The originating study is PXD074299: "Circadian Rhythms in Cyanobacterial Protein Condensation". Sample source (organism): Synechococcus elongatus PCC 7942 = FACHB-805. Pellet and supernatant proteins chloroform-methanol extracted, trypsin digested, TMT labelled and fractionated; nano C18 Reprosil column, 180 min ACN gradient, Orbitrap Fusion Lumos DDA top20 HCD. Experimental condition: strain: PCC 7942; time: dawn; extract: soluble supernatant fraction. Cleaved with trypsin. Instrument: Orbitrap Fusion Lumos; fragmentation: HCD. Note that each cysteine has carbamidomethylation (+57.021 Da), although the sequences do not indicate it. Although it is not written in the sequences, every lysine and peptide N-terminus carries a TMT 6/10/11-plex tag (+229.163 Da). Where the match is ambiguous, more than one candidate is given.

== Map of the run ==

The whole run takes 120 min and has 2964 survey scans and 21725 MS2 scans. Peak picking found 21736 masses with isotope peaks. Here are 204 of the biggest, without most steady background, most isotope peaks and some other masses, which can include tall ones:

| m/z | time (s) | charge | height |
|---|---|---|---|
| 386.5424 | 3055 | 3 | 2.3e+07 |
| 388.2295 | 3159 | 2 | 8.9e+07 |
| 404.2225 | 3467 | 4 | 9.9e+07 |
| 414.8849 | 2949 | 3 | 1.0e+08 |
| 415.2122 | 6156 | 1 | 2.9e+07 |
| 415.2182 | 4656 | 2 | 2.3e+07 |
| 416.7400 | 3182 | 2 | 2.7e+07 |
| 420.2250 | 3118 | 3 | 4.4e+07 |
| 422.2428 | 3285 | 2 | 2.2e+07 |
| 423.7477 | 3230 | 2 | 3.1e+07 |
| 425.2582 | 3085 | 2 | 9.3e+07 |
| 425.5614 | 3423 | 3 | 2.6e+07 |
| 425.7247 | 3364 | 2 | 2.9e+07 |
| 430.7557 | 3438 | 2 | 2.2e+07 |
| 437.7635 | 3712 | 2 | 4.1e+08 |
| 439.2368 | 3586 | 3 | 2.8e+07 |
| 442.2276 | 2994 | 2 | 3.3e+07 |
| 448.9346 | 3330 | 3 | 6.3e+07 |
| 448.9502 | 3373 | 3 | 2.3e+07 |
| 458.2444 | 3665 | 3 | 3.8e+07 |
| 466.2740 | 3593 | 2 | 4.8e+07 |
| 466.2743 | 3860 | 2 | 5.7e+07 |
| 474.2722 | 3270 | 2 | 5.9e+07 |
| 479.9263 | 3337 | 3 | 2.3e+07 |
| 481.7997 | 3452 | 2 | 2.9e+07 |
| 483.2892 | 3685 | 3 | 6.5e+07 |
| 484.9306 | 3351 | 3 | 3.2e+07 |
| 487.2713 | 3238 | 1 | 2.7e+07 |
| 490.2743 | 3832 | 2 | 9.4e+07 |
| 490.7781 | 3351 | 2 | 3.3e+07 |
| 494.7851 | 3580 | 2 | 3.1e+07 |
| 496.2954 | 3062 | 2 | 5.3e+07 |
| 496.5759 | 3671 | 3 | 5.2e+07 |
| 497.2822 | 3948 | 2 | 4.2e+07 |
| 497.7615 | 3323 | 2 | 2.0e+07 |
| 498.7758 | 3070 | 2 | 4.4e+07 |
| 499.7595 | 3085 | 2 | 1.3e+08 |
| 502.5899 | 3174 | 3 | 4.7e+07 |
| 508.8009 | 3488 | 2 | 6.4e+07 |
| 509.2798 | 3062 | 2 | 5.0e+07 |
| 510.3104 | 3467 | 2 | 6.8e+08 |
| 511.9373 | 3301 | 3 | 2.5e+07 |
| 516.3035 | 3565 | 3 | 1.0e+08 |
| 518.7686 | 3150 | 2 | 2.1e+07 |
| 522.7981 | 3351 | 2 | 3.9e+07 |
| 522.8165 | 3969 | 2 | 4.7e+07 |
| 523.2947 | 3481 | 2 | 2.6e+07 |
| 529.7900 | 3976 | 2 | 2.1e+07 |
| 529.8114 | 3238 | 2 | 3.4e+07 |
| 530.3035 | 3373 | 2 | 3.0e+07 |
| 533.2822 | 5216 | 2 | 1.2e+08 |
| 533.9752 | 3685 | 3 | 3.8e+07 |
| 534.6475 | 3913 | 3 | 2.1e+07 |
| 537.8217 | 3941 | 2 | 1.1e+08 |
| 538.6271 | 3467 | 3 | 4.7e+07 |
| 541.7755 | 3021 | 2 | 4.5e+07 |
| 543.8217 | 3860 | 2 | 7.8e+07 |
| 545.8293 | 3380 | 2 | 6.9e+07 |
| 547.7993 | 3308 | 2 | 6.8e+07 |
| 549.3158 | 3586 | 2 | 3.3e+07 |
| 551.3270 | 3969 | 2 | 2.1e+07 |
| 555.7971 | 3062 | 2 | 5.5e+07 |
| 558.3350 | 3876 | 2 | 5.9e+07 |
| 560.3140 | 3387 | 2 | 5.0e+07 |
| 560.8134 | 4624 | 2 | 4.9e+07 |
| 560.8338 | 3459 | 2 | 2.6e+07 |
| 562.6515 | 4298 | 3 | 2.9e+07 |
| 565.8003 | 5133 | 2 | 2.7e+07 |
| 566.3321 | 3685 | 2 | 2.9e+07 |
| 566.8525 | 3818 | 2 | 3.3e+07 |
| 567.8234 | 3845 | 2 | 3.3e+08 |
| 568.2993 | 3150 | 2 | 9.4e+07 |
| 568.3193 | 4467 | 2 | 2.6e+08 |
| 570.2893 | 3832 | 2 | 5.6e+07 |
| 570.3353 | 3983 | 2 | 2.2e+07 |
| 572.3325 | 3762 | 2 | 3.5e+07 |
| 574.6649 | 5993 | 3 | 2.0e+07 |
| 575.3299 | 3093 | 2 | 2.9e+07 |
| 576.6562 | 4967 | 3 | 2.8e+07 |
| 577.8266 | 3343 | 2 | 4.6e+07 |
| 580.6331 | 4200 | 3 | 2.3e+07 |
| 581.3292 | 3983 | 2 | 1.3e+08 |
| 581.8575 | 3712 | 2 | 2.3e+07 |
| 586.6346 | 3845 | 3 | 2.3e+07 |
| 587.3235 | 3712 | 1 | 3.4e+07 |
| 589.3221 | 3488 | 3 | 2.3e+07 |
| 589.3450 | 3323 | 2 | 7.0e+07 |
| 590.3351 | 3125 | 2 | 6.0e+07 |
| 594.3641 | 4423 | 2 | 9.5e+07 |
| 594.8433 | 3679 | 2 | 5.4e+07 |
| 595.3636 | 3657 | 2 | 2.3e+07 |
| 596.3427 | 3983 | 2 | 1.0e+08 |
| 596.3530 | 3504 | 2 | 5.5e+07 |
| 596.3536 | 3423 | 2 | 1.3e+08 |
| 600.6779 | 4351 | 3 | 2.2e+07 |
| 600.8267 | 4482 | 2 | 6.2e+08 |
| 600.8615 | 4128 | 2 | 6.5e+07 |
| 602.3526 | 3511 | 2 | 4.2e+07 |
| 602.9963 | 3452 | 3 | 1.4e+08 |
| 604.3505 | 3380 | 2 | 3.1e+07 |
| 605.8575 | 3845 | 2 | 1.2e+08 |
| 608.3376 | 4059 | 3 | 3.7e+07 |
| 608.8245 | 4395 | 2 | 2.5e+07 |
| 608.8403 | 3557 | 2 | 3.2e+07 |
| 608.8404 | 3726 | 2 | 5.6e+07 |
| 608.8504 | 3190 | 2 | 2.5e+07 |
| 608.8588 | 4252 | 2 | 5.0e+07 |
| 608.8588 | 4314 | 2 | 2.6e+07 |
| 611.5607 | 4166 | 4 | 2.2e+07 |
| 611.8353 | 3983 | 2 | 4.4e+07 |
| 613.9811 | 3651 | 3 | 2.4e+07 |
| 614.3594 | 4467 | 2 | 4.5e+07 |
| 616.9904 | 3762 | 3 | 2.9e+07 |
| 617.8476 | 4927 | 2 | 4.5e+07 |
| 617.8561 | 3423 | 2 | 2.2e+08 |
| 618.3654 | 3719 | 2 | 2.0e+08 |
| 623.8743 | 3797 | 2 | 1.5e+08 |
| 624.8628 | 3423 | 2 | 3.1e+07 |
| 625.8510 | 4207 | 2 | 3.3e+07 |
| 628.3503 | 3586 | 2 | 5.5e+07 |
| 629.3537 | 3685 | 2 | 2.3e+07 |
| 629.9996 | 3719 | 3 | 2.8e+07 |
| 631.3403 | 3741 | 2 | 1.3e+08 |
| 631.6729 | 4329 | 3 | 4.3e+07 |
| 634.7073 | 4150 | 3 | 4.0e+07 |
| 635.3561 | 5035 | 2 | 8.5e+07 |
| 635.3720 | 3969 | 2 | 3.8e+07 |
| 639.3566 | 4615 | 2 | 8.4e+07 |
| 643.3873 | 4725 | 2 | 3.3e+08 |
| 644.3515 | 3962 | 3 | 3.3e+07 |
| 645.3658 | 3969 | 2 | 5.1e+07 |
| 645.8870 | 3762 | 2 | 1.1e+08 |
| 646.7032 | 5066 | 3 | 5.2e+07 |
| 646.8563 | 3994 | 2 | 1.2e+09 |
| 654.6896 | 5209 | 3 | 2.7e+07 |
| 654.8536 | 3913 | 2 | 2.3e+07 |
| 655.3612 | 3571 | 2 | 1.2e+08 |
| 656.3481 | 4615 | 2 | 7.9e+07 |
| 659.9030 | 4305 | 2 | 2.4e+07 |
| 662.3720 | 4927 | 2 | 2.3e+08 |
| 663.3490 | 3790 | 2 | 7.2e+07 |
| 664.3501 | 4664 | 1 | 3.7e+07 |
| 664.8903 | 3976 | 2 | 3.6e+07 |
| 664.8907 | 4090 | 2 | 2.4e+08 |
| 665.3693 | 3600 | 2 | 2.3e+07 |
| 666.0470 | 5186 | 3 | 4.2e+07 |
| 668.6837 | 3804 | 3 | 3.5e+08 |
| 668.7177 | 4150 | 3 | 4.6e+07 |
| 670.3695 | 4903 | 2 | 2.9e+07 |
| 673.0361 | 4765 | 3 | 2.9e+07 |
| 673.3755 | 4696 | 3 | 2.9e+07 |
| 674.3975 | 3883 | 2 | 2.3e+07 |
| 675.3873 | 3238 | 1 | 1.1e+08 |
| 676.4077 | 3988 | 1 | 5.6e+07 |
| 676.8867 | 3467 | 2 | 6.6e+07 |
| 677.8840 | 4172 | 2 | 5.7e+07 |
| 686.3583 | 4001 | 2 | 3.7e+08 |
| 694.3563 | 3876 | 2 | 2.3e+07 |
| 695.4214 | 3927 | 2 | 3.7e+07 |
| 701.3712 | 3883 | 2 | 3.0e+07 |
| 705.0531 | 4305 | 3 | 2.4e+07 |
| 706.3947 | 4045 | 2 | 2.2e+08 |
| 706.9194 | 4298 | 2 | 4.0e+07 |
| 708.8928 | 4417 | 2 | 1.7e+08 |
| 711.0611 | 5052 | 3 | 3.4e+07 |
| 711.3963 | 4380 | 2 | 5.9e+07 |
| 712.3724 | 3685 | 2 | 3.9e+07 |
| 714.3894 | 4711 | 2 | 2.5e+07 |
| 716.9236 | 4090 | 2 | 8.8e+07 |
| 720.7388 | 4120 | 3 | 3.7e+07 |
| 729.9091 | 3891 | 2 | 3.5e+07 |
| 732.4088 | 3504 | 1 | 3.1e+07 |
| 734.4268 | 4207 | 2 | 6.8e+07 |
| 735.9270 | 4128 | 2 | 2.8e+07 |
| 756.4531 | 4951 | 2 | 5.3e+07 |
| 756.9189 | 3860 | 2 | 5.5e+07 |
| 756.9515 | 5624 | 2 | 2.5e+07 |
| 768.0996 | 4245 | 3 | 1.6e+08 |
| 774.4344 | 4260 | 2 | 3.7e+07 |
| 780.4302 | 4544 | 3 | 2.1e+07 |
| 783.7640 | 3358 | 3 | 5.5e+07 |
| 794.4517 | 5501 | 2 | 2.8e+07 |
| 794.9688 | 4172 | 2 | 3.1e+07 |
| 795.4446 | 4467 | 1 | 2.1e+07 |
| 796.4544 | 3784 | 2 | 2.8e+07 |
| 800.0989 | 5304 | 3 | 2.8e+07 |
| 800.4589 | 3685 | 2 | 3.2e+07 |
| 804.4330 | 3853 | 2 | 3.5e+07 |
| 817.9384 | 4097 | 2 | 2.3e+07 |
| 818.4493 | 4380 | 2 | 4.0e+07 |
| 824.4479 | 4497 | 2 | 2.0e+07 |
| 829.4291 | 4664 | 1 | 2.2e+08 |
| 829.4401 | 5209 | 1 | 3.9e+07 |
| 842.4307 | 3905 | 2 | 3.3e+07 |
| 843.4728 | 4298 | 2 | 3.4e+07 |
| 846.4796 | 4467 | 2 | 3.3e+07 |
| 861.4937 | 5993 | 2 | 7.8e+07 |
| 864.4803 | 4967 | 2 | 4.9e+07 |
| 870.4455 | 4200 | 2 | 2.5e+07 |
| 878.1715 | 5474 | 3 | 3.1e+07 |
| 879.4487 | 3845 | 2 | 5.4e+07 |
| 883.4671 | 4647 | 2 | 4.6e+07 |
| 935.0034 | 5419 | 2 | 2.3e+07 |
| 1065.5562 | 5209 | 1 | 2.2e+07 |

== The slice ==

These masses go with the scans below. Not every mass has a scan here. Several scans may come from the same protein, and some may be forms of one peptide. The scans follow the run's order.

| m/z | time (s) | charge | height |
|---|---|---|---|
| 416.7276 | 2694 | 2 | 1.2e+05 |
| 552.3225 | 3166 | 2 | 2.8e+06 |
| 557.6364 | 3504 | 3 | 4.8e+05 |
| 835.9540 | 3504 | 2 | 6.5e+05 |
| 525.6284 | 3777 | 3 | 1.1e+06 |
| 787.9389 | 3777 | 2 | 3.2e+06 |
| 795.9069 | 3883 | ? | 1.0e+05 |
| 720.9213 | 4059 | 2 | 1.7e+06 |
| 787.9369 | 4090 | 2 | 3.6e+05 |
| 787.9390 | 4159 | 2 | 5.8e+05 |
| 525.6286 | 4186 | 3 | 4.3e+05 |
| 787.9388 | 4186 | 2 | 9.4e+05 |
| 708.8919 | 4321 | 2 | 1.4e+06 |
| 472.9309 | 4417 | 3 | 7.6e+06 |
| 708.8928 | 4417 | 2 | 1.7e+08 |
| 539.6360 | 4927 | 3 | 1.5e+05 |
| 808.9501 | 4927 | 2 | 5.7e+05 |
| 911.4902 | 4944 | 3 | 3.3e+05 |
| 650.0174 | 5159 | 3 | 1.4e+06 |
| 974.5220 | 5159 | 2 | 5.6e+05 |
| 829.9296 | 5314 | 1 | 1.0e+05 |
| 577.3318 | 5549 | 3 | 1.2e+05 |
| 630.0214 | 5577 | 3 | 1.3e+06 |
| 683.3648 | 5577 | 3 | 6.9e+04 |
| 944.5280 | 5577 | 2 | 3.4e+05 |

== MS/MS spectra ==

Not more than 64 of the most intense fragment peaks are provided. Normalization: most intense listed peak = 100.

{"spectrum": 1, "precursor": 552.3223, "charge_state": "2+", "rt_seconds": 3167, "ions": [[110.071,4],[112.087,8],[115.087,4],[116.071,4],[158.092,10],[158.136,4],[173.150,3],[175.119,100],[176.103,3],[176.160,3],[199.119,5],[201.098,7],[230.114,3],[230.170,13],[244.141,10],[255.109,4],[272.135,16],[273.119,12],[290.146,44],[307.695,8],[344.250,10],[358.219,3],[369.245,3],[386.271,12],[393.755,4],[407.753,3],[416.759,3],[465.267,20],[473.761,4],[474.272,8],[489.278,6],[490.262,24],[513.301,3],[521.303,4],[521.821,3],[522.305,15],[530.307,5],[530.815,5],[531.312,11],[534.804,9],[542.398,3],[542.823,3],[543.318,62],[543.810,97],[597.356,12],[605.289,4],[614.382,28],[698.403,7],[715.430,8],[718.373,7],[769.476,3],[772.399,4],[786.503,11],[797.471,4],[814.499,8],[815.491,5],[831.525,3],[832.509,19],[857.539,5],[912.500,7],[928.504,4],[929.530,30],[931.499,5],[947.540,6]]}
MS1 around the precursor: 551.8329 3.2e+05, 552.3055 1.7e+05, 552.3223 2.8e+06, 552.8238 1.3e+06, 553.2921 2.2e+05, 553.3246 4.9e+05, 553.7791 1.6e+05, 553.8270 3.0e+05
Matches:
  RIDTVN(deam)R (high)
Labelled peaks:
112.09  imm(R-NH3)
158.09  y_1-NH3
175.12  y_1
230.17  tag ion
272.14  y_2-H2O
273.12  y_2-NH3
290.15  y_2
358.22  b_4^2
386.27  b_1
407.75  b_5^2
465.27  b_6^2
490.26  y_4
543.32  p-H2O^2
543.81  p-NH3^2
597.36  b_3-NH3
605.29  y_5
614.38  b_3
698.40  b_4-NH3
715.43  b_4
718.37  y_6
786.50  a_5
797.47  b_5-NH3
814.50  b_5
815.49  b_5+i
912.50  b_6-NH3
929.53  b_6

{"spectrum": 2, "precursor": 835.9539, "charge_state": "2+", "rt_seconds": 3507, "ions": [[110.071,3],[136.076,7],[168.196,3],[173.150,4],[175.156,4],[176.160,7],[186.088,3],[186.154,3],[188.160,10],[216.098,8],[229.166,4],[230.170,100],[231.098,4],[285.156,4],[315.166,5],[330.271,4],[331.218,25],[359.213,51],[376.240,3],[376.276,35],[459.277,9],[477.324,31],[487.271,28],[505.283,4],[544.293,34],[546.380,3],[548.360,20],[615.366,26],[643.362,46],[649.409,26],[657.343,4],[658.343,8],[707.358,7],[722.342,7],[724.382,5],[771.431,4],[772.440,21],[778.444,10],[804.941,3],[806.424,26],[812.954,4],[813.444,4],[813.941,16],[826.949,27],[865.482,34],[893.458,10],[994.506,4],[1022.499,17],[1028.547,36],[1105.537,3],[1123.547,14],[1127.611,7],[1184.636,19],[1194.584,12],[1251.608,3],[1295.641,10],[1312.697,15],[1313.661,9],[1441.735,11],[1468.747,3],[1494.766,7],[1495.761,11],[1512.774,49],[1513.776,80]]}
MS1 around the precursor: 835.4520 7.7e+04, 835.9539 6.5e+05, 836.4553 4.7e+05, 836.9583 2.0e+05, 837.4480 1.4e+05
Matches:
  EQGVYSETATK (high)
Labelled peaks:
136.08  imm(Y)
186.09  int(QG)
230.17  tag ion
231.10  int(ET)
285.16  int(QGV)
331.22  a_1
359.21  b_1
376.28  y_1
459.28  a_2
477.32  y_2
487.27  b_2
544.29  b_3
548.36  y_3
615.37  a_4
643.36  b_4
649.41  y_4
778.44  y_5
806.42  b_5
826.95  p-H2O^2
865.48  y_6
893.46  b_6
994.51  a_7
1022.50  b_7
1028.55  y_7
1105.54  b_8-H2O
1123.55  b_8
1127.61  y_8
1184.64  y_9
1194.58  b_9
1295.64  b_10
1312.70  y_10

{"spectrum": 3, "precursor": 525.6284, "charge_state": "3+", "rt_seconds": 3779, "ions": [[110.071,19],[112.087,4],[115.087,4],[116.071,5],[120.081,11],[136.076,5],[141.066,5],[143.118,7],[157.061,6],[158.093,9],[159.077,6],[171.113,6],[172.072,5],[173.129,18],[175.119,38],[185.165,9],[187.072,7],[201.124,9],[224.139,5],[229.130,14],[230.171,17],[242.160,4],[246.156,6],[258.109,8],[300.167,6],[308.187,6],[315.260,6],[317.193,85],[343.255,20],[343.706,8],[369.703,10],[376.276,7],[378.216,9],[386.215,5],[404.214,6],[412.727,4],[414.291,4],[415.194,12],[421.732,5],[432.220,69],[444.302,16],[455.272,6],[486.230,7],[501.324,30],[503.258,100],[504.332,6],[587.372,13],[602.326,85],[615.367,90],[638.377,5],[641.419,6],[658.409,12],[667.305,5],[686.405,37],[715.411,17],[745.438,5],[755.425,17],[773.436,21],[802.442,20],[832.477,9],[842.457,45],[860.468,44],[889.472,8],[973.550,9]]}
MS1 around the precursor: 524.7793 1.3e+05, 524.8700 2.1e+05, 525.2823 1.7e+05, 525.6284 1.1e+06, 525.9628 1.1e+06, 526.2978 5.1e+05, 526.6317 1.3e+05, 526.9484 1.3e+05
Matches:
  ITGNASSIVAN(deam)AAR (high)
Labelled peaks:
112.09  imm(R-NH3)
141.07  int(TG-H2O)
143.12  int(VA-CO)
158.09  y_1-NH3
159.08  int(TG)
171.11  int(VA)
172.07  int(GN)
173.13  int(SI-CO)
175.12  y_1
187.07  int(AN(deam))
201.12  int(SI)
229.13  y_2-NH3
230.17  tag ion
246.16  y_2
258.11  int(AN(deam)A)
300.17  y_3-NH3
315.26  a_1
317.19  y_3
343.26  b_1
415.19  y_4-NH3
432.22  y_4
444.30  b_2
486.23  y_5-NH3
501.32  b_3
503.26  y_5
587.37  a_4
602.33  y_6
615.37  b_4
658.41  a_5
686.41  b_5
715.41  y_7
745.44  a_6
755.43  b_6-H2O
773.44  b_6
802.44  y_8
832.48  a_7
842.46  b_7-H2O
860.47  b_7
889.47  y_9
973.55  b_8

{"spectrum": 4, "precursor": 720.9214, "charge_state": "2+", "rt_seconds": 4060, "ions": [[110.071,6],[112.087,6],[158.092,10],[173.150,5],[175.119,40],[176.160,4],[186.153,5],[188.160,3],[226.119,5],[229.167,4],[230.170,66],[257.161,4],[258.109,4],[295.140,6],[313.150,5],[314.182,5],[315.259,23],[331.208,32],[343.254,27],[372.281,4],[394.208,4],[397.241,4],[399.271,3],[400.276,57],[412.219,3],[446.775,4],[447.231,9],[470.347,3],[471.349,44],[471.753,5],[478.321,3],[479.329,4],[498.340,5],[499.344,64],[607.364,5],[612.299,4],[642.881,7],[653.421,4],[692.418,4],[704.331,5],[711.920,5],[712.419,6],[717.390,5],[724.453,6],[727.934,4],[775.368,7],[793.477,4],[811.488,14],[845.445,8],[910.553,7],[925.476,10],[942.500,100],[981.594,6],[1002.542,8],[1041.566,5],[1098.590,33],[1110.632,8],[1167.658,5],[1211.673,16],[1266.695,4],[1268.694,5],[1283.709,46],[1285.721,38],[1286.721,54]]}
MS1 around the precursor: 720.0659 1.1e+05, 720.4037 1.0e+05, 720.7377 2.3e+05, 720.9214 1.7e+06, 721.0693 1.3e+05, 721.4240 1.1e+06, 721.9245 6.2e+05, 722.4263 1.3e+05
Matches:
  LGVPGASVAEGVR (high)
Labelled peaks:
112.09  imm(R-NH3)
158.09  y_1-NH3
175.12  y_1
226.12  int(PGA)
230.17  tag ion
257.16  y_2-NH3
258.11  int(AEG)
313.15  int(PGAS)
314.18  y_3-NH3
315.26  a_1
331.21  y_3
343.25  b_1
372.28  a_2
400.28  b_2
412.22  int(PGASV)
471.35  a_3
471.75  y_10^2
499.34  b_3
653.42  b_5
711.92  p-H2O^2
712.42  p-H2O^2+i
717.39  y_7
724.45  b_6
793.48  b_7-H2O
811.49  b_7
845.45  y_9
910.55  b_8
925.48  y_10-NH3
942.50  y_10
981.59  b_9
1041.57  y_11
1098.59  y_12
1110.63  b_10
1167.66  b_11

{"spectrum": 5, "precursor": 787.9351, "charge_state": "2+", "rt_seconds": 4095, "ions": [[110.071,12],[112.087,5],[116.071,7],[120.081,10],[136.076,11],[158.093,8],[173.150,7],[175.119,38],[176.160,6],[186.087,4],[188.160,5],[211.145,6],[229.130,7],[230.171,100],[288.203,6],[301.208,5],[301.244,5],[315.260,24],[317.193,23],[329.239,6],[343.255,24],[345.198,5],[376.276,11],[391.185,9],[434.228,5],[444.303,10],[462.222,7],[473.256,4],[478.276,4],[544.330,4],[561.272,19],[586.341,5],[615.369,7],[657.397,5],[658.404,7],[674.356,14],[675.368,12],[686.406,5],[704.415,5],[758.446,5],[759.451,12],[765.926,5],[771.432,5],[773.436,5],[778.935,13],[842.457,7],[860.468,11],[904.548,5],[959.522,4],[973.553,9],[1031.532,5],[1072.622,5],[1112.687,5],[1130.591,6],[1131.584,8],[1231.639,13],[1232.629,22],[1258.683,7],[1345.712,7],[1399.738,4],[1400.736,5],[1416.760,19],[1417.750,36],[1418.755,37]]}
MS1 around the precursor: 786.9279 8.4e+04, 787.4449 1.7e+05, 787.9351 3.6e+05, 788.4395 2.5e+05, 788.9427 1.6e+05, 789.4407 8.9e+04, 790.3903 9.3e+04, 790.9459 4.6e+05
The same neutral mass as scan 3, at another charge, but 5 min later. The peaks in common include that scan's b_2, b_4, b_5, b_6, b_7, b_8, y_1 and y_3.
Matches:
  ITGNASSIVAN(deam)AAR (fairly high)
Labelled peaks:
112.09  imm(R-NH3)
158.09  y_1-NH3
175.12  y_1
229.13  y_2-NH3
230.17  tag ion
315.26  a_1
317.19  y_3
343.26  b_1
444.30  b_2
615.37  b_4
658.40  a_5
686.41  b_5
773.44  b_6
778.94  p-H2O^2
842.46  b_7-H2O
860.47  b_7
973.55  b_8
1072.62  b_9
1131.58  y_12
1232.63  y_13
1258.68  b_11

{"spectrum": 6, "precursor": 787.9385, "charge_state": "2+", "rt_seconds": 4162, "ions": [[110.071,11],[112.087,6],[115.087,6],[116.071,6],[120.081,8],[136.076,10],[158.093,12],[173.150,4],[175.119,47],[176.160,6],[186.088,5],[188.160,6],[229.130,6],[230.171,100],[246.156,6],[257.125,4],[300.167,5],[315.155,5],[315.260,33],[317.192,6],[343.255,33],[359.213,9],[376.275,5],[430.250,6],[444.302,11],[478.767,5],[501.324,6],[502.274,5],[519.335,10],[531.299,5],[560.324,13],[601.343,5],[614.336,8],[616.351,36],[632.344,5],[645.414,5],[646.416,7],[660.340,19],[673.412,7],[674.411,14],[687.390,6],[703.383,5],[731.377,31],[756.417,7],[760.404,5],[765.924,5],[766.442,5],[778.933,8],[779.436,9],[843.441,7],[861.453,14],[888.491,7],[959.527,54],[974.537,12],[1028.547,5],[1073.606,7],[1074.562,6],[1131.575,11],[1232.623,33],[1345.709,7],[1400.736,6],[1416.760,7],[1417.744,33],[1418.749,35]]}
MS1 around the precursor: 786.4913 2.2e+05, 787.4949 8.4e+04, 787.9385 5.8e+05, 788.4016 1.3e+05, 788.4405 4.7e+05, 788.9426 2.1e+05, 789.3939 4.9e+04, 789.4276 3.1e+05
The same neutral mass as scan 3, in a different charge state, but 6 min later. A modification may sit on another residue here, which would move the fragments between the two sites. Recurring here: that scan's b_1, b_2, b_3, y_1, y_2 and y_3.
Matches:
  ITGN(deam)ASSIVANAAR (high)
Labelled peaks:
112.09  imm(R-NH3)
158.09  y_1-NH3
175.12  y_1
186.09  int(AN)
229.13  y_2-NH3
230.17  tag ion
246.16  y_2
257.13  int(ANA)
300.17  y_3-NH3
315.26  a_1
317.19  y_3
343.26  b_1
444.30  b_2
501.32  b_3
502.27  y_5
601.34  y_6
616.35  b_4
687.39  b_5
756.42  b_6-H2O
778.93  p-H2O^2
779.44  p-H2O^2+i
843.44  b_7-H2O
861.45  b_7
888.49  y_9
959.53  y_10
974.54  b_8
1073.61  b_9
1074.56  y_11
1131.58  y_12
1232.62  y_13

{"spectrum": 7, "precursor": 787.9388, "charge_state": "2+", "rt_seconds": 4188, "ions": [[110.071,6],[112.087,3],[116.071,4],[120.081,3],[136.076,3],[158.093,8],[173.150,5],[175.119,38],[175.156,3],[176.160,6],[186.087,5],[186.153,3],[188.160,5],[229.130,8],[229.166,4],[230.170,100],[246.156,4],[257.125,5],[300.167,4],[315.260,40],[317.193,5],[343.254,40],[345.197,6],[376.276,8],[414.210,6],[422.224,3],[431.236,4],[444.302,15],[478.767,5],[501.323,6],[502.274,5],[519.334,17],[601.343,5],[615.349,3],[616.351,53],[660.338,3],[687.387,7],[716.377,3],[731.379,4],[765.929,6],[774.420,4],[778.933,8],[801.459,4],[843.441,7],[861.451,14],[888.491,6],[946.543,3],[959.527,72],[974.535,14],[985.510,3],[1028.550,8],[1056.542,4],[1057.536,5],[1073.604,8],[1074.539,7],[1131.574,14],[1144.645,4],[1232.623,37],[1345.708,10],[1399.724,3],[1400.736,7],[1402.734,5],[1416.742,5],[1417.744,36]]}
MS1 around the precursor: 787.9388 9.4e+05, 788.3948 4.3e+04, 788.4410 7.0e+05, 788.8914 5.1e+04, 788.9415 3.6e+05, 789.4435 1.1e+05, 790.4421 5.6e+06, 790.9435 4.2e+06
Same neutral mass as scan 3, in a different charge state, but 7 min later. A modification may sit on another residue here, which would move the fragments between the two sites. Recurring here: that scan's b_1, b_2, b_3, y_1, y_2 and y_3.
Matches:
  ITGN(deam)ASSIVANAAR (high)
Labelled peaks:
112.09  imm(R-NH3)
158.09  y_1-NH3
175.12  y_1
186.09  int(AN)
229.13  y_2-NH3
230.17  tag ion
246.16  y_2
257.13  int(ANA)
300.17  y_3-NH3
315.26  a_1
317.19  y_3
343.25  b_1
414.21  y_4-NH3
431.24  y_4
444.30  b_2
501.32  b_3
502.27  y_5
601.34  y_6
616.35  b_4
687.39  b_5
774.42  b_6
778.93  p-H2O^2
801.46  y_8
843.44  b_7-H2O
861.45  b_7
888.49  y_9
946.54  a_8
959.53  y_10
974.54  b_8
1057.54  y_11-NH3
1073.60  b_9
1131.57  y_12
1144.65  b_10
1232.62  y_13

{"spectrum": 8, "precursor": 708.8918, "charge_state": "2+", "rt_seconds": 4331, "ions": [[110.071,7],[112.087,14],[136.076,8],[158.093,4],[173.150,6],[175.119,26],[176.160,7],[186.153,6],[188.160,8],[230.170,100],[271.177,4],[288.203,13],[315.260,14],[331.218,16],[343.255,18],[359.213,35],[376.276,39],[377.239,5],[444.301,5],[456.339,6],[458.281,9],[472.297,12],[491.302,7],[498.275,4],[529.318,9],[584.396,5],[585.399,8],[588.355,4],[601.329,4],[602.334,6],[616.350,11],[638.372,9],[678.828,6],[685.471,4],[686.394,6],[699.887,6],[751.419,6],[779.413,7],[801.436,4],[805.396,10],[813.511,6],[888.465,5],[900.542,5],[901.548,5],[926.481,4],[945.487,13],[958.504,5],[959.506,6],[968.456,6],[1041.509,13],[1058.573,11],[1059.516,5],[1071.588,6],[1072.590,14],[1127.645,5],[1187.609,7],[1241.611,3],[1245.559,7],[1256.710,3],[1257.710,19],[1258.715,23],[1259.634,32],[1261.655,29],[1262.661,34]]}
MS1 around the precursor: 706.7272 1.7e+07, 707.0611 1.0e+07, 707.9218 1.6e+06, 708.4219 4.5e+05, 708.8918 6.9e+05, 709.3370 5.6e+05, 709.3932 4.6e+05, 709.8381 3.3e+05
Matches:
  ELGSYFDK (high)
Labelled peaks:
136.08  imm(Y)
230.17  tag ion
331.22  a_1
359.21  b_1
376.28  y_1
444.30  a_2
472.30  b_2
491.30  y_2
529.32  b_3
588.36  a_4
616.35  b_4
638.37  y_3
699.89  p-H2O^2
751.42  a_5
779.41  b_5
801.44  y_4
888.47  y_5
926.48  b_6
945.49  y_6
1041.51  b_7
1058.57  y_7

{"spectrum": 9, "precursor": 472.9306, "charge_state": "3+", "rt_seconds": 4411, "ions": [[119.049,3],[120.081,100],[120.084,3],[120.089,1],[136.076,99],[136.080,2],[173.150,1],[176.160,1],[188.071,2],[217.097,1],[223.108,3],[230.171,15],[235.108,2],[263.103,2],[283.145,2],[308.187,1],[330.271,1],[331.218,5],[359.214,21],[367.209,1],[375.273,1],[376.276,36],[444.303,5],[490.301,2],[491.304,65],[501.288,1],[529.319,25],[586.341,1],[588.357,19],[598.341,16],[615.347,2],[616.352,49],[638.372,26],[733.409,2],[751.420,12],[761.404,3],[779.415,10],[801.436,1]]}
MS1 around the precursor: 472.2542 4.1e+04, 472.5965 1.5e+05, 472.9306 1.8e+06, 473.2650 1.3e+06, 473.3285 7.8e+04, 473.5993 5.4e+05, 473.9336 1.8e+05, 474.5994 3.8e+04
Same neutral mass as scan 8, at another charge. Recurring here: that scan's b_1, b_3, b_4, b_5, y_1, y_2, y_3 and y_4.
Matches:
  ELGSYFDK (high)
Labelled peaks:
120.08  imm(F)
136.08  imm(Y)
230.17  tag ion
235.11  int(FD-CO)
263.10  int(FD)
331.22  a_1
359.21  b_1
376.28  y_1
444.30  a_2
491.30  y_2
529.32  b_3
588.36  a_4
598.34  b_4-H2O
616.35  b_4
638.37  y_3
751.42  a_5
761.40  b_5-H2O
779.42  b_5
801.44  y_4

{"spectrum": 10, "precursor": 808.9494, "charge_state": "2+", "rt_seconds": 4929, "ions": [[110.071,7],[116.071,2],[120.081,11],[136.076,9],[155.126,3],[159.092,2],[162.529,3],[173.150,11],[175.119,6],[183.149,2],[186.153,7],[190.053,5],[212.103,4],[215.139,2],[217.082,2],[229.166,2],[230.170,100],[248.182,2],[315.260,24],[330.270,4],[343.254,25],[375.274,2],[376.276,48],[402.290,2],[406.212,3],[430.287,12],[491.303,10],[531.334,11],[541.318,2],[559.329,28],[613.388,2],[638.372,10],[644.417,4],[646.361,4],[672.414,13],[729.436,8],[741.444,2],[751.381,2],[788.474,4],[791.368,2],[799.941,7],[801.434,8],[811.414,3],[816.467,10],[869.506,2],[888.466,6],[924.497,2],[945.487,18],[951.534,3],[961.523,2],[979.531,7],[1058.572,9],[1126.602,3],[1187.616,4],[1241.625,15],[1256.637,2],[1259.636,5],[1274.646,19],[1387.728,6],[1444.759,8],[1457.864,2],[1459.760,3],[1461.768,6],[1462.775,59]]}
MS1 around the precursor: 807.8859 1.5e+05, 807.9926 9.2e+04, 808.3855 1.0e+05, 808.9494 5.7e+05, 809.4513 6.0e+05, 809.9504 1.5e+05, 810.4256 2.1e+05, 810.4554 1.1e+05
Relative to scan 9, this peptide measures about 200.11 Da heavier. The peaks in common include that scan's y_1, y_2, y_3 and y_4. Moved by the same mass: scan 9's b_1 to 559.33 (b_3 here), b_3 to 729.44 (b_5 here), b_4 to 816.47 (b_6 here), b_5 to 979.53 (b_7 here).
Matches:
  ISELGSYFDK (high)
Labelled peaks:
120.08  imm(F)
136.08  imm(Y)
217.08  int(SE)
230.17  tag ion
315.26  a_1
343.25  b_1
376.28  y_1
402.29  a_2
430.29  b_2
491.30  y_2
531.33  a_3
541.32  b_3-H2O
559.33  b_3
638.37  y_3
644.42  a_4
672.41  b_4
729.44  b_5
788.47  a_6
799.94  p-H2O^2
801.43  y_4
816.47  b_6
888.47  y_5
945.49  y_6
951.53  a_7
961.52  b_7-H2O
979.53  b_7
1058.57  y_7
1126.60  b_8
1187.62  y_8
1241.63  b_9
1256.64  y_9-H2O
1274.65  y_9

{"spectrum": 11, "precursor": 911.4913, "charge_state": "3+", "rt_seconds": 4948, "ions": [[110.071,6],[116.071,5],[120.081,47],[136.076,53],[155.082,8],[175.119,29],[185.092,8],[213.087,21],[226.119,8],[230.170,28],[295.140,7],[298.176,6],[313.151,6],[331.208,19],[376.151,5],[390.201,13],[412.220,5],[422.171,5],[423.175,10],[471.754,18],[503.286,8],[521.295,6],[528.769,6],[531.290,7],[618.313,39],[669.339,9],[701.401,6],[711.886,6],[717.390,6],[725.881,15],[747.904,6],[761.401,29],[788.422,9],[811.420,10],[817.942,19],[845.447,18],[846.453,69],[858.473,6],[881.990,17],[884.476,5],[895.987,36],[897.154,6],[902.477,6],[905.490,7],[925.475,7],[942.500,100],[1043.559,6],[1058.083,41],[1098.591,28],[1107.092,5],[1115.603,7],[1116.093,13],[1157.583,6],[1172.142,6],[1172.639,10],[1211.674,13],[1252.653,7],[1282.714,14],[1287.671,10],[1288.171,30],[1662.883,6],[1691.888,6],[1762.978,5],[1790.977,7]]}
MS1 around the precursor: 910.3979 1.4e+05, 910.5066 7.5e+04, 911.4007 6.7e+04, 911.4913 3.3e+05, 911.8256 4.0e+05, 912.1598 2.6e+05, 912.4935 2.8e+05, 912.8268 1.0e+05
Compared with scan 4, the neutral mass is about 1291.62 Da heavier. Recurring here: scan 4's y_1, y_3, y_7, y_9, y_10, y_10^2 and y_12. Moved by the same mass: that scan's b_2 to 1691.89 (b_13 here), b_3 to 1790.98 (b_14 here).
Matches:
  CLN(deam)GLRETYLALGVPGASVAEGVR (high)
Labelled peaks:
136.08  imm(Y)
155.08  int(PG)
175.12  y_1
226.12  int(PGA)
230.17  tag ion
313.15  int(PGAS)
331.21  y_3
390.20  b_1
412.22  int(PGASV)
471.75  y_10^2
503.29  b_2
528.77  b_7-NH3^2
531.29  y_5
618.31  b_3
669.34  b_9^2
717.39  y_7
725.88  b_10^2
761.40  b_11^2
788.42  b_5
817.94  b_12^2
845.45  y_9
846.45  b_13^2
895.99  b_14^2
905.49  p-H2O^3
925.48  y_10-NH3
942.50  y_10
1058.08  y_21^2
1098.59  y_12
1107.09  y_22-NH3^2
1115.60  y_22^2
1116.09  y_22^2+i
1157.58  b_8-NH3
1172.14  y_23^2
1172.64  y_23^2+i
1211.67  y_13
1282.71  y_14
1691.89  b_13
1762.98  a_14
1790.98  b_14

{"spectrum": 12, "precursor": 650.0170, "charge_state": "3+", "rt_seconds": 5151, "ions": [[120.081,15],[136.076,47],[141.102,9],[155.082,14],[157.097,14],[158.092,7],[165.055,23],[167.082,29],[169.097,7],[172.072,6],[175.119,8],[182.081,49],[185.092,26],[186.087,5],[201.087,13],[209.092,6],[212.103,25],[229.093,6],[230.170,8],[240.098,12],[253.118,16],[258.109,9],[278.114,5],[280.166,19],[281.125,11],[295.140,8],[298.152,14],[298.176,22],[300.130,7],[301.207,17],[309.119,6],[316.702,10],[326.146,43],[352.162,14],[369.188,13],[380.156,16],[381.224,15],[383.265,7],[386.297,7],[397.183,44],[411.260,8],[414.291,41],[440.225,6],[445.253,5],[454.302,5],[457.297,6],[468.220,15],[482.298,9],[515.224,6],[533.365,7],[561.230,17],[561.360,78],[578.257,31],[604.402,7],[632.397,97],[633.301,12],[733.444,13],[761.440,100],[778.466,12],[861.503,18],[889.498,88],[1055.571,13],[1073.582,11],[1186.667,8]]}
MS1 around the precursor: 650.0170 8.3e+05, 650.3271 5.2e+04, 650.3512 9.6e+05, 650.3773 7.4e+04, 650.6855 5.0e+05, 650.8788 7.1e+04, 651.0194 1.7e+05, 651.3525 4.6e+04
Matches:
  ALFAEQPSLIAPGGNAY (high)
Labelled peaks:
120.08  imm(F)
136.08  imm(Y)
141.10  int(AP-CO)
155.08  int(PG)
157.10  int(PS-CO)
158.09  int(NA-CO)
167.08  int(PS-H2O)
169.10  int(AP)
172.07  int(GN)
182.08  y_1
185.09  int(PS)
186.09  int(NA)
201.09  int(AE)
212.10  int(PGG)
229.09  int(GGN)
230.17  tag ion
240.10  int(EQ-H2O)
253.12  y_2
258.11  int(EQ)
280.17  int(PSL-H2O)
298.18  int(PSL)
300.13  int(GGNA)
301.21  b_1
326.15  int(PGGN)
386.30  a_2
397.18  int(PGGNA)
411.26  int(PSLI)
414.29  b_2
482.30  int(PSLIA)
533.37  a_3
561.23  y_6-NH3
561.36  b_3
578.26  y_6
604.40  a_4
632.40  b_4
733.44  a_5
761.44  b_5
861.50  a_6
889.50  b_6
1055.57  b_8-H2O
1073.58  b_8
1186.67  b_9

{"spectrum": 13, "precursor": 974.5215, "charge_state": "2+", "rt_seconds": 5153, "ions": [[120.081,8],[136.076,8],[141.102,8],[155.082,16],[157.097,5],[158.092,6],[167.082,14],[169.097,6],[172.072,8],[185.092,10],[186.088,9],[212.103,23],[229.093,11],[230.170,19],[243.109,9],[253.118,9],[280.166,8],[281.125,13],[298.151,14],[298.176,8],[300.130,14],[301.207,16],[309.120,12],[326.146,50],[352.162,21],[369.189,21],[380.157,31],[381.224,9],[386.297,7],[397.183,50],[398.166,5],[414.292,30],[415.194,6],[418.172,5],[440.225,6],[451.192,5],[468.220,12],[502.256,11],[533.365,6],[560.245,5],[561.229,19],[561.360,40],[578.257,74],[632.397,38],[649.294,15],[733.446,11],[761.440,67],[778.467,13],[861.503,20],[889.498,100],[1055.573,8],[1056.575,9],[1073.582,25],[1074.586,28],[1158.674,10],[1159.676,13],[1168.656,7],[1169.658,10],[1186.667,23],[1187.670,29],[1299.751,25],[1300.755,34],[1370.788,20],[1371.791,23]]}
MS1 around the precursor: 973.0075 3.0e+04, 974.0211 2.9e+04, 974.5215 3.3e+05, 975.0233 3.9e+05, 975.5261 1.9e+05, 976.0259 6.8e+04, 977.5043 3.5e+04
Same neutral mass as scan 12, at another charge and at about the same time. Recurring here: that scan's b_3, b_4, b_5, b_6, b_8, b_9, y_2 and y_6.
Matches:
  ALFAEQPSLIAPGGNAY (high)
Labelled peaks:
120.08  imm(F)
136.08  imm(Y)
141.10  int(AP-CO)
155.08  int(PG)
157.10  int(PS-CO)
158.09  int(NA-CO)
167.08  int(PS-H2O)
169.10  int(AP)
172.07  int(GN)
185.09  int(PS)
186.09  int(NA)
212.10  int(PGG)
229.09  int(GGN)
230.17  tag ion
243.11  int(GNA)
253.12  y_2
280.17  int(PSL-H2O)
298.18  int(PSL)
300.13  int(GGNA)
301.21  b_1
326.15  int(PGGN)
386.30  a_2
397.18  int(PGGNA)
414.29  b_2
533.37  a_3
561.23  y_6-NH3
561.36  b_3
578.26  y_6
632.40  b_4
649.29  y_7
733.45  a_5
761.44  b_5
861.50  a_6
889.50  b_6
1055.57  b_8-H2O
1056.58  b_8-H2O+i
1073.58  b_8
1074.59  b_8+i
1158.67  a_9
1159.68  a_9+i
1168.66  b_9-H2O
1169.66  b_9-H2O+i
1186.67  b_9
1187.67  b_9+i
1299.75  b_10
1300.76  b_10+i
1370.79  b_11
1371.79  b_11+i

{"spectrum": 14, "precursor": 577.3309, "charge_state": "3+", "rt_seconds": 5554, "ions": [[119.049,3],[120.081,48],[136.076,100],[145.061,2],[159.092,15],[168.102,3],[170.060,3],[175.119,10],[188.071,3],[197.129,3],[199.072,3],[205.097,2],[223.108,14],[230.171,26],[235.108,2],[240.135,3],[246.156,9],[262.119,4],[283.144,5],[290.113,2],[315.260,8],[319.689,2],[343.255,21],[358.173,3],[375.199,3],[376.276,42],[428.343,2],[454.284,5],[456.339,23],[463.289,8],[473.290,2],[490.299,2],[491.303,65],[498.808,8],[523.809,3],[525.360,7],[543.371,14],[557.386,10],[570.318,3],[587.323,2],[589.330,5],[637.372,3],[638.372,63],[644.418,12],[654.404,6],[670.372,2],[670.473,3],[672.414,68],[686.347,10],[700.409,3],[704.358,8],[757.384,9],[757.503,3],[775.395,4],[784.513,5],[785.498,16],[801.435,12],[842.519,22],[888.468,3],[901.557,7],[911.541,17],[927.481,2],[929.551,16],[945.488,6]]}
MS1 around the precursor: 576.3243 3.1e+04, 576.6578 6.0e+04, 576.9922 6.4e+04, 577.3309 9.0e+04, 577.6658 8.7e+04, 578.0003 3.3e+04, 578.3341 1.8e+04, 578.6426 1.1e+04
Against scan 10, the neutral mass is about 113.09 Da heavier. Recurring here: that scan's b_1, y_1, y_2, y_3, y_4, y_5 and y_6. Shifted by that mass: that scan's b_2 to 543.37 (b_3 here), b_3 to 672.41 (b_4 here), b_4 to 785.50 (b_5 here), b_5 to 842.52 (b_6 here), b_6 to 929.55 (b_7 here).
Matches:
  IISELGSYFDK (high)
Labelled peaks:
120.08  imm(F)
136.08  imm(Y)
145.06  int(GS)
230.17  tag ion
246.16  y_2^2
315.26  a_1
319.69  y_3^2
343.26  b_1
376.28  y_1
428.34  a_2
456.34  b_2
473.29  y_2-H2O
491.30  y_2
525.36  b_3-H2O
543.37  b_3
638.37  y_3
644.42  a_4
654.40  b_4-H2O
672.41  b_4
757.50  a_5
785.50  b_5
801.44  y_4
842.52  b_6
888.47  y_5
901.56  a_7
911.54  b_7-H2O
927.48  y_6-H2O
929.55  b_7
945.49  y_6

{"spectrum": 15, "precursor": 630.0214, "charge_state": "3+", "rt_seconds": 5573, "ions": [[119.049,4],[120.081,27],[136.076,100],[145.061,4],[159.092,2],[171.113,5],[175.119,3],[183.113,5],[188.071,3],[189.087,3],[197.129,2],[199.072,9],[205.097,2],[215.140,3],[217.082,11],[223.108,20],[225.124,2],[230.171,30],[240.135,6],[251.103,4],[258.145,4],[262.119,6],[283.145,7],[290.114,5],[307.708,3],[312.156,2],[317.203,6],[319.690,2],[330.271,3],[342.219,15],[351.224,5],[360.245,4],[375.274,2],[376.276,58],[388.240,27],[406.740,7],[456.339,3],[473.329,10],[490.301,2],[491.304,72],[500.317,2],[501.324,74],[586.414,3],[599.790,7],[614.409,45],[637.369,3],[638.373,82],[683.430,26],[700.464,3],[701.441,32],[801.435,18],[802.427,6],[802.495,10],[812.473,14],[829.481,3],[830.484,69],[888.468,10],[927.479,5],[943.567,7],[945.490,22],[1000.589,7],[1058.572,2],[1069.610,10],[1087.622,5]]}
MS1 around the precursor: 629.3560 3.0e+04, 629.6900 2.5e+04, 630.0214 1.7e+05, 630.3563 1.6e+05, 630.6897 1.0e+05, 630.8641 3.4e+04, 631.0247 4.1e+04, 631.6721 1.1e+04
Relative to scan 14, this peptide measures about 158.07 Da heavier. Recurring here: scan 14's y_1, y_2, y_3, y_3^2, y_4, y_5 and y_6. Moved by the same mass: scan 14's b_1 to 501.32 (b_3 here), b_2 to 614.41 (b_4 here), b_3 to 701.44 (b_5 here), b_4 to 830.48 (b_6 here), b_5 to 943.57 (b_7 here).
Matches:
  SAIISELGSYFDK (high)
Labelled peaks:
120.08  imm(F)
136.08  imm(Y)
145.06  int(GS)
171.11  int(LG)
189.09  int(SE-CO)
199.07  int(SE-H2O)
217.08  int(SE)
223.11  int(SY-CO)
230.17  tag ion
240.14  int(LGS-H2O)
251.10  int(SY)
258.15  int(LGS)
317.20  b_1
319.69  y_3^2
360.25  a_2
376.28  y_1
388.24  b_2
473.33  a_3
491.30  y_2
501.32  b_3
586.41  a_4
614.41  b_4
638.37  y_3
683.43  b_5-H2O
701.44  b_5
801.44  y_4
802.43  y_4+i
802.50  a_6
812.47  b_6-H2O
830.48  b_6
888.47  y_5
927.48  y_6-H2O
943.57  b_7
945.49  y_6
1000.59  b_8
1058.57  y_7
1069.61  b_9-H2O
1087.62  b_9

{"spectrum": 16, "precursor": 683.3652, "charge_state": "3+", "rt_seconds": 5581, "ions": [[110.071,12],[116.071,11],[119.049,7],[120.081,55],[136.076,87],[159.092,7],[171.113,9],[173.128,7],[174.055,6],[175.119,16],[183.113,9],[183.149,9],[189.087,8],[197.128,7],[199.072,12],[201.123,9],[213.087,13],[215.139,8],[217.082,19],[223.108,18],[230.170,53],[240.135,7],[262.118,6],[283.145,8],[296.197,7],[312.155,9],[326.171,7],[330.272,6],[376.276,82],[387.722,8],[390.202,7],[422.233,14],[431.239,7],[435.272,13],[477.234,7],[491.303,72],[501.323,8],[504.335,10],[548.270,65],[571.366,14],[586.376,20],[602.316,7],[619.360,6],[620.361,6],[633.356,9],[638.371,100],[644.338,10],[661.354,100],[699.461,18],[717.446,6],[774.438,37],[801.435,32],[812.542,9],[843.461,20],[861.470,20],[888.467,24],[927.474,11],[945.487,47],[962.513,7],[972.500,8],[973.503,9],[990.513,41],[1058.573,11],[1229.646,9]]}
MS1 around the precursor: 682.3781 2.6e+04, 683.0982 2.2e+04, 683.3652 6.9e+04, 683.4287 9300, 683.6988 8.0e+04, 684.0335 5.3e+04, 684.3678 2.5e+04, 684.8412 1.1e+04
Against scan 15, the neutral mass is about 160.03 Da heavier. The two peak together, so the shorter may have broken off the longer in the ion source. Recurring here: scan 15's y_1, y_2, y_3, y_4, y_5, y_6 and y_7. Moved by the same mass: that scan's b_1 to 477.23 (b_2 here), b_2 to 548.27 (b_3 here), b_3 to 661.35 (b_4 here), b_4 to 774.44 (b_5 here), b_5 to 861.47 (b_6 here).
Matches:
  CSAIISELGSYFDK (high)
Labelled peaks:
120.08  imm(F)
136.08  imm(Y)
171.11  int(LG)
173.13  int(IS-CO)
183.11  int(IS-H2O)
189.09  int(SE-CO)
199.07  int(SE-H2O)
201.12  int(IS)
217.08  int(SE)
230.17  tag ion
376.28  y_1
390.20  b_1
477.23  b_2
491.30  y_2
548.27  b_3
620.36  y_3-H2O
633.36  a_4
638.37  y_3
661.35  b_4
774.44  b_5
801.44  y_4
843.46  b_6-H2O
861.47  b_6
888.47  y_5
927.47  y_6-H2O
945.49  y_6
962.51  a_7
972.50  b_7-H2O
973.50  b_7-H2O+i
990.51  b_7
1058.57  y_7
1229.65  b_10-H2O

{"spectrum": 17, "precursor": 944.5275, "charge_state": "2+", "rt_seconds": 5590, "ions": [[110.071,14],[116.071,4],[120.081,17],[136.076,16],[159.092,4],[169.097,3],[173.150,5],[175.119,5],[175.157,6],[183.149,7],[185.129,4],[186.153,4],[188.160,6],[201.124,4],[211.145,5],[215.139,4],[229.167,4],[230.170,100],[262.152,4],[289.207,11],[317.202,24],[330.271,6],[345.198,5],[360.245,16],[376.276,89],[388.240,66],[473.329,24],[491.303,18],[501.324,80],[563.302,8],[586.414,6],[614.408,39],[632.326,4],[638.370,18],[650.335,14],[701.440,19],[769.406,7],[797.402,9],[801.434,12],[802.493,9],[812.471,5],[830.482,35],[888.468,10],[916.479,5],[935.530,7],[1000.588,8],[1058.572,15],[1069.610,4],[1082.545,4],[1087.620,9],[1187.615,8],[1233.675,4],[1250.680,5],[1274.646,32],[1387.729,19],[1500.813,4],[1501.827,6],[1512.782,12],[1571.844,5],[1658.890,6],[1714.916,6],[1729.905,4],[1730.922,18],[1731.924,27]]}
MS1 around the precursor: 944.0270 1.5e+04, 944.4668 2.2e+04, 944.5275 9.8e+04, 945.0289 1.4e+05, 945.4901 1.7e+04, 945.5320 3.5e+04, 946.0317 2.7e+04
Same neutral mass as scan 15, at another charge and at about the same time. The peaks in common include scan 15's b_8, b_9, y_1, y_2, y_3, y_4, y_5 and y_7.
Matches:
  SAIISELGSYFDK (high)
Labelled peaks:
120.08  imm(F)
136.08  imm(Y)
185.13  int(AI)
201.12  int(IS)
230.17  tag ion
289.21  a_1
317.20  b_1
360.25  a_2
376.28  y_1
388.24  b_2
473.33  a_3
491.30  y_2
501.32  b_3
586.41  a_4
614.41  b_4
638.37  y_3
701.44  b_5
801.43  y_4
802.49  a_6
812.47  b_6-H2O
830.48  b_6
888.47  y_5
935.53  p-H2O^2
1000.59  b_8
1058.57  y_7
1069.61  b_9-H2O
1087.62  b_9
1187.62  y_8
1250.68  b_10
1274.65  y_9
1387.73  y_10
1500.81  y_11
1501.83  y_11+i
1512.78  b_12
1571.84  y_12

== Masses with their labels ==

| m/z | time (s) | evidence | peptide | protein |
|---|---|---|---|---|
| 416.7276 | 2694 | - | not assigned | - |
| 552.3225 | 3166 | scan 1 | RIDTVN(deam)R | cpcB1 (or a close relative) |
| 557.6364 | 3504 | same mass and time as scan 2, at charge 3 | EQGVYSETATK | Serine/threonine-protein kinase B (Q31NP5) |
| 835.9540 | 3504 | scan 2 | EQGVYSETATK | Serine/threonine-protein kinase B (Q31NP5) |
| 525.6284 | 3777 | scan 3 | ITGNASSIVAN(deam)AAR | cpcB1 (or a close relative) |
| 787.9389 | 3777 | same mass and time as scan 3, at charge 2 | ITGNASSIVAN(deam)AAR | cpcB1 (or a close relative) |
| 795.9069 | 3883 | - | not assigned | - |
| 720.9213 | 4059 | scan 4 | LGVPGASVAEGVR | cpcB1 (or a close relative) |
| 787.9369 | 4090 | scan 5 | ITGNASSIVAN(deam)AAR | cpcB1 (or a close relative) |
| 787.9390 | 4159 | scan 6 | ITGN(deam)ASSIVANAAR | cpcB1 (or a close relative) |
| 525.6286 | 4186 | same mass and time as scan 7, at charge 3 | ITGN(deam)ASSIVANAAR | cpcB1 (or a close relative) |
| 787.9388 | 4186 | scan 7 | ITGN(deam)ASSIVANAAR | cpcB1 (or a close relative) |
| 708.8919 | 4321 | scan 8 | ELGSYFDK | cpcB1 (or a close relative) |
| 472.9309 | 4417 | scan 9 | ELGSYFDK | cpcB1 (or a close relative) |
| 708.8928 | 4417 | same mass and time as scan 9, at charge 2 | ELGSYFDK | cpcB1 (or a close relative) |
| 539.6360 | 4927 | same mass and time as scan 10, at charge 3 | ISELGSYFDK | cpcB1 (or a close relative) |
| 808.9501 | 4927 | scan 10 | ISELGSYFDK | cpcB1 (or a close relative) |
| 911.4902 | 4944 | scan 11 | CLN(deam)GLRETYLALGVPGASVAEGVR | cpcB1 (or a close relative) |
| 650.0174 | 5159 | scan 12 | ALFAEQPSLIAPGGNAY | cpcB1 |
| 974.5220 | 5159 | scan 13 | ALFAEQPSLIAPGGNAY | cpcB1 |
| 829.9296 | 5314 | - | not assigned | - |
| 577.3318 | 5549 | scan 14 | IISELGSYFDK | cpcB1 (or a close relative) |
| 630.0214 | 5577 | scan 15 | SAIISELGSYFDK | cpcB1 (or a close relative) |
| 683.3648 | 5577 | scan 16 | CSAIISELGSYFDK | cpcB1 (or a close relative) |
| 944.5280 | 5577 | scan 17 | SAIISELGSYFDK | cpcB1 (or a close relative) |

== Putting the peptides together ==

- Scans 1, 3, 4, 5, 6, 7, 8, 9, 10, 11, 12, 13, 14, 15, 16 and 17: 10 peptides of C-phycocyanin beta subunit (cpcB1, P06539). These scans cover residues 38-75, 110-133 and 154-167 of its 173 residues. 9 of the peptides could also come from a close relative.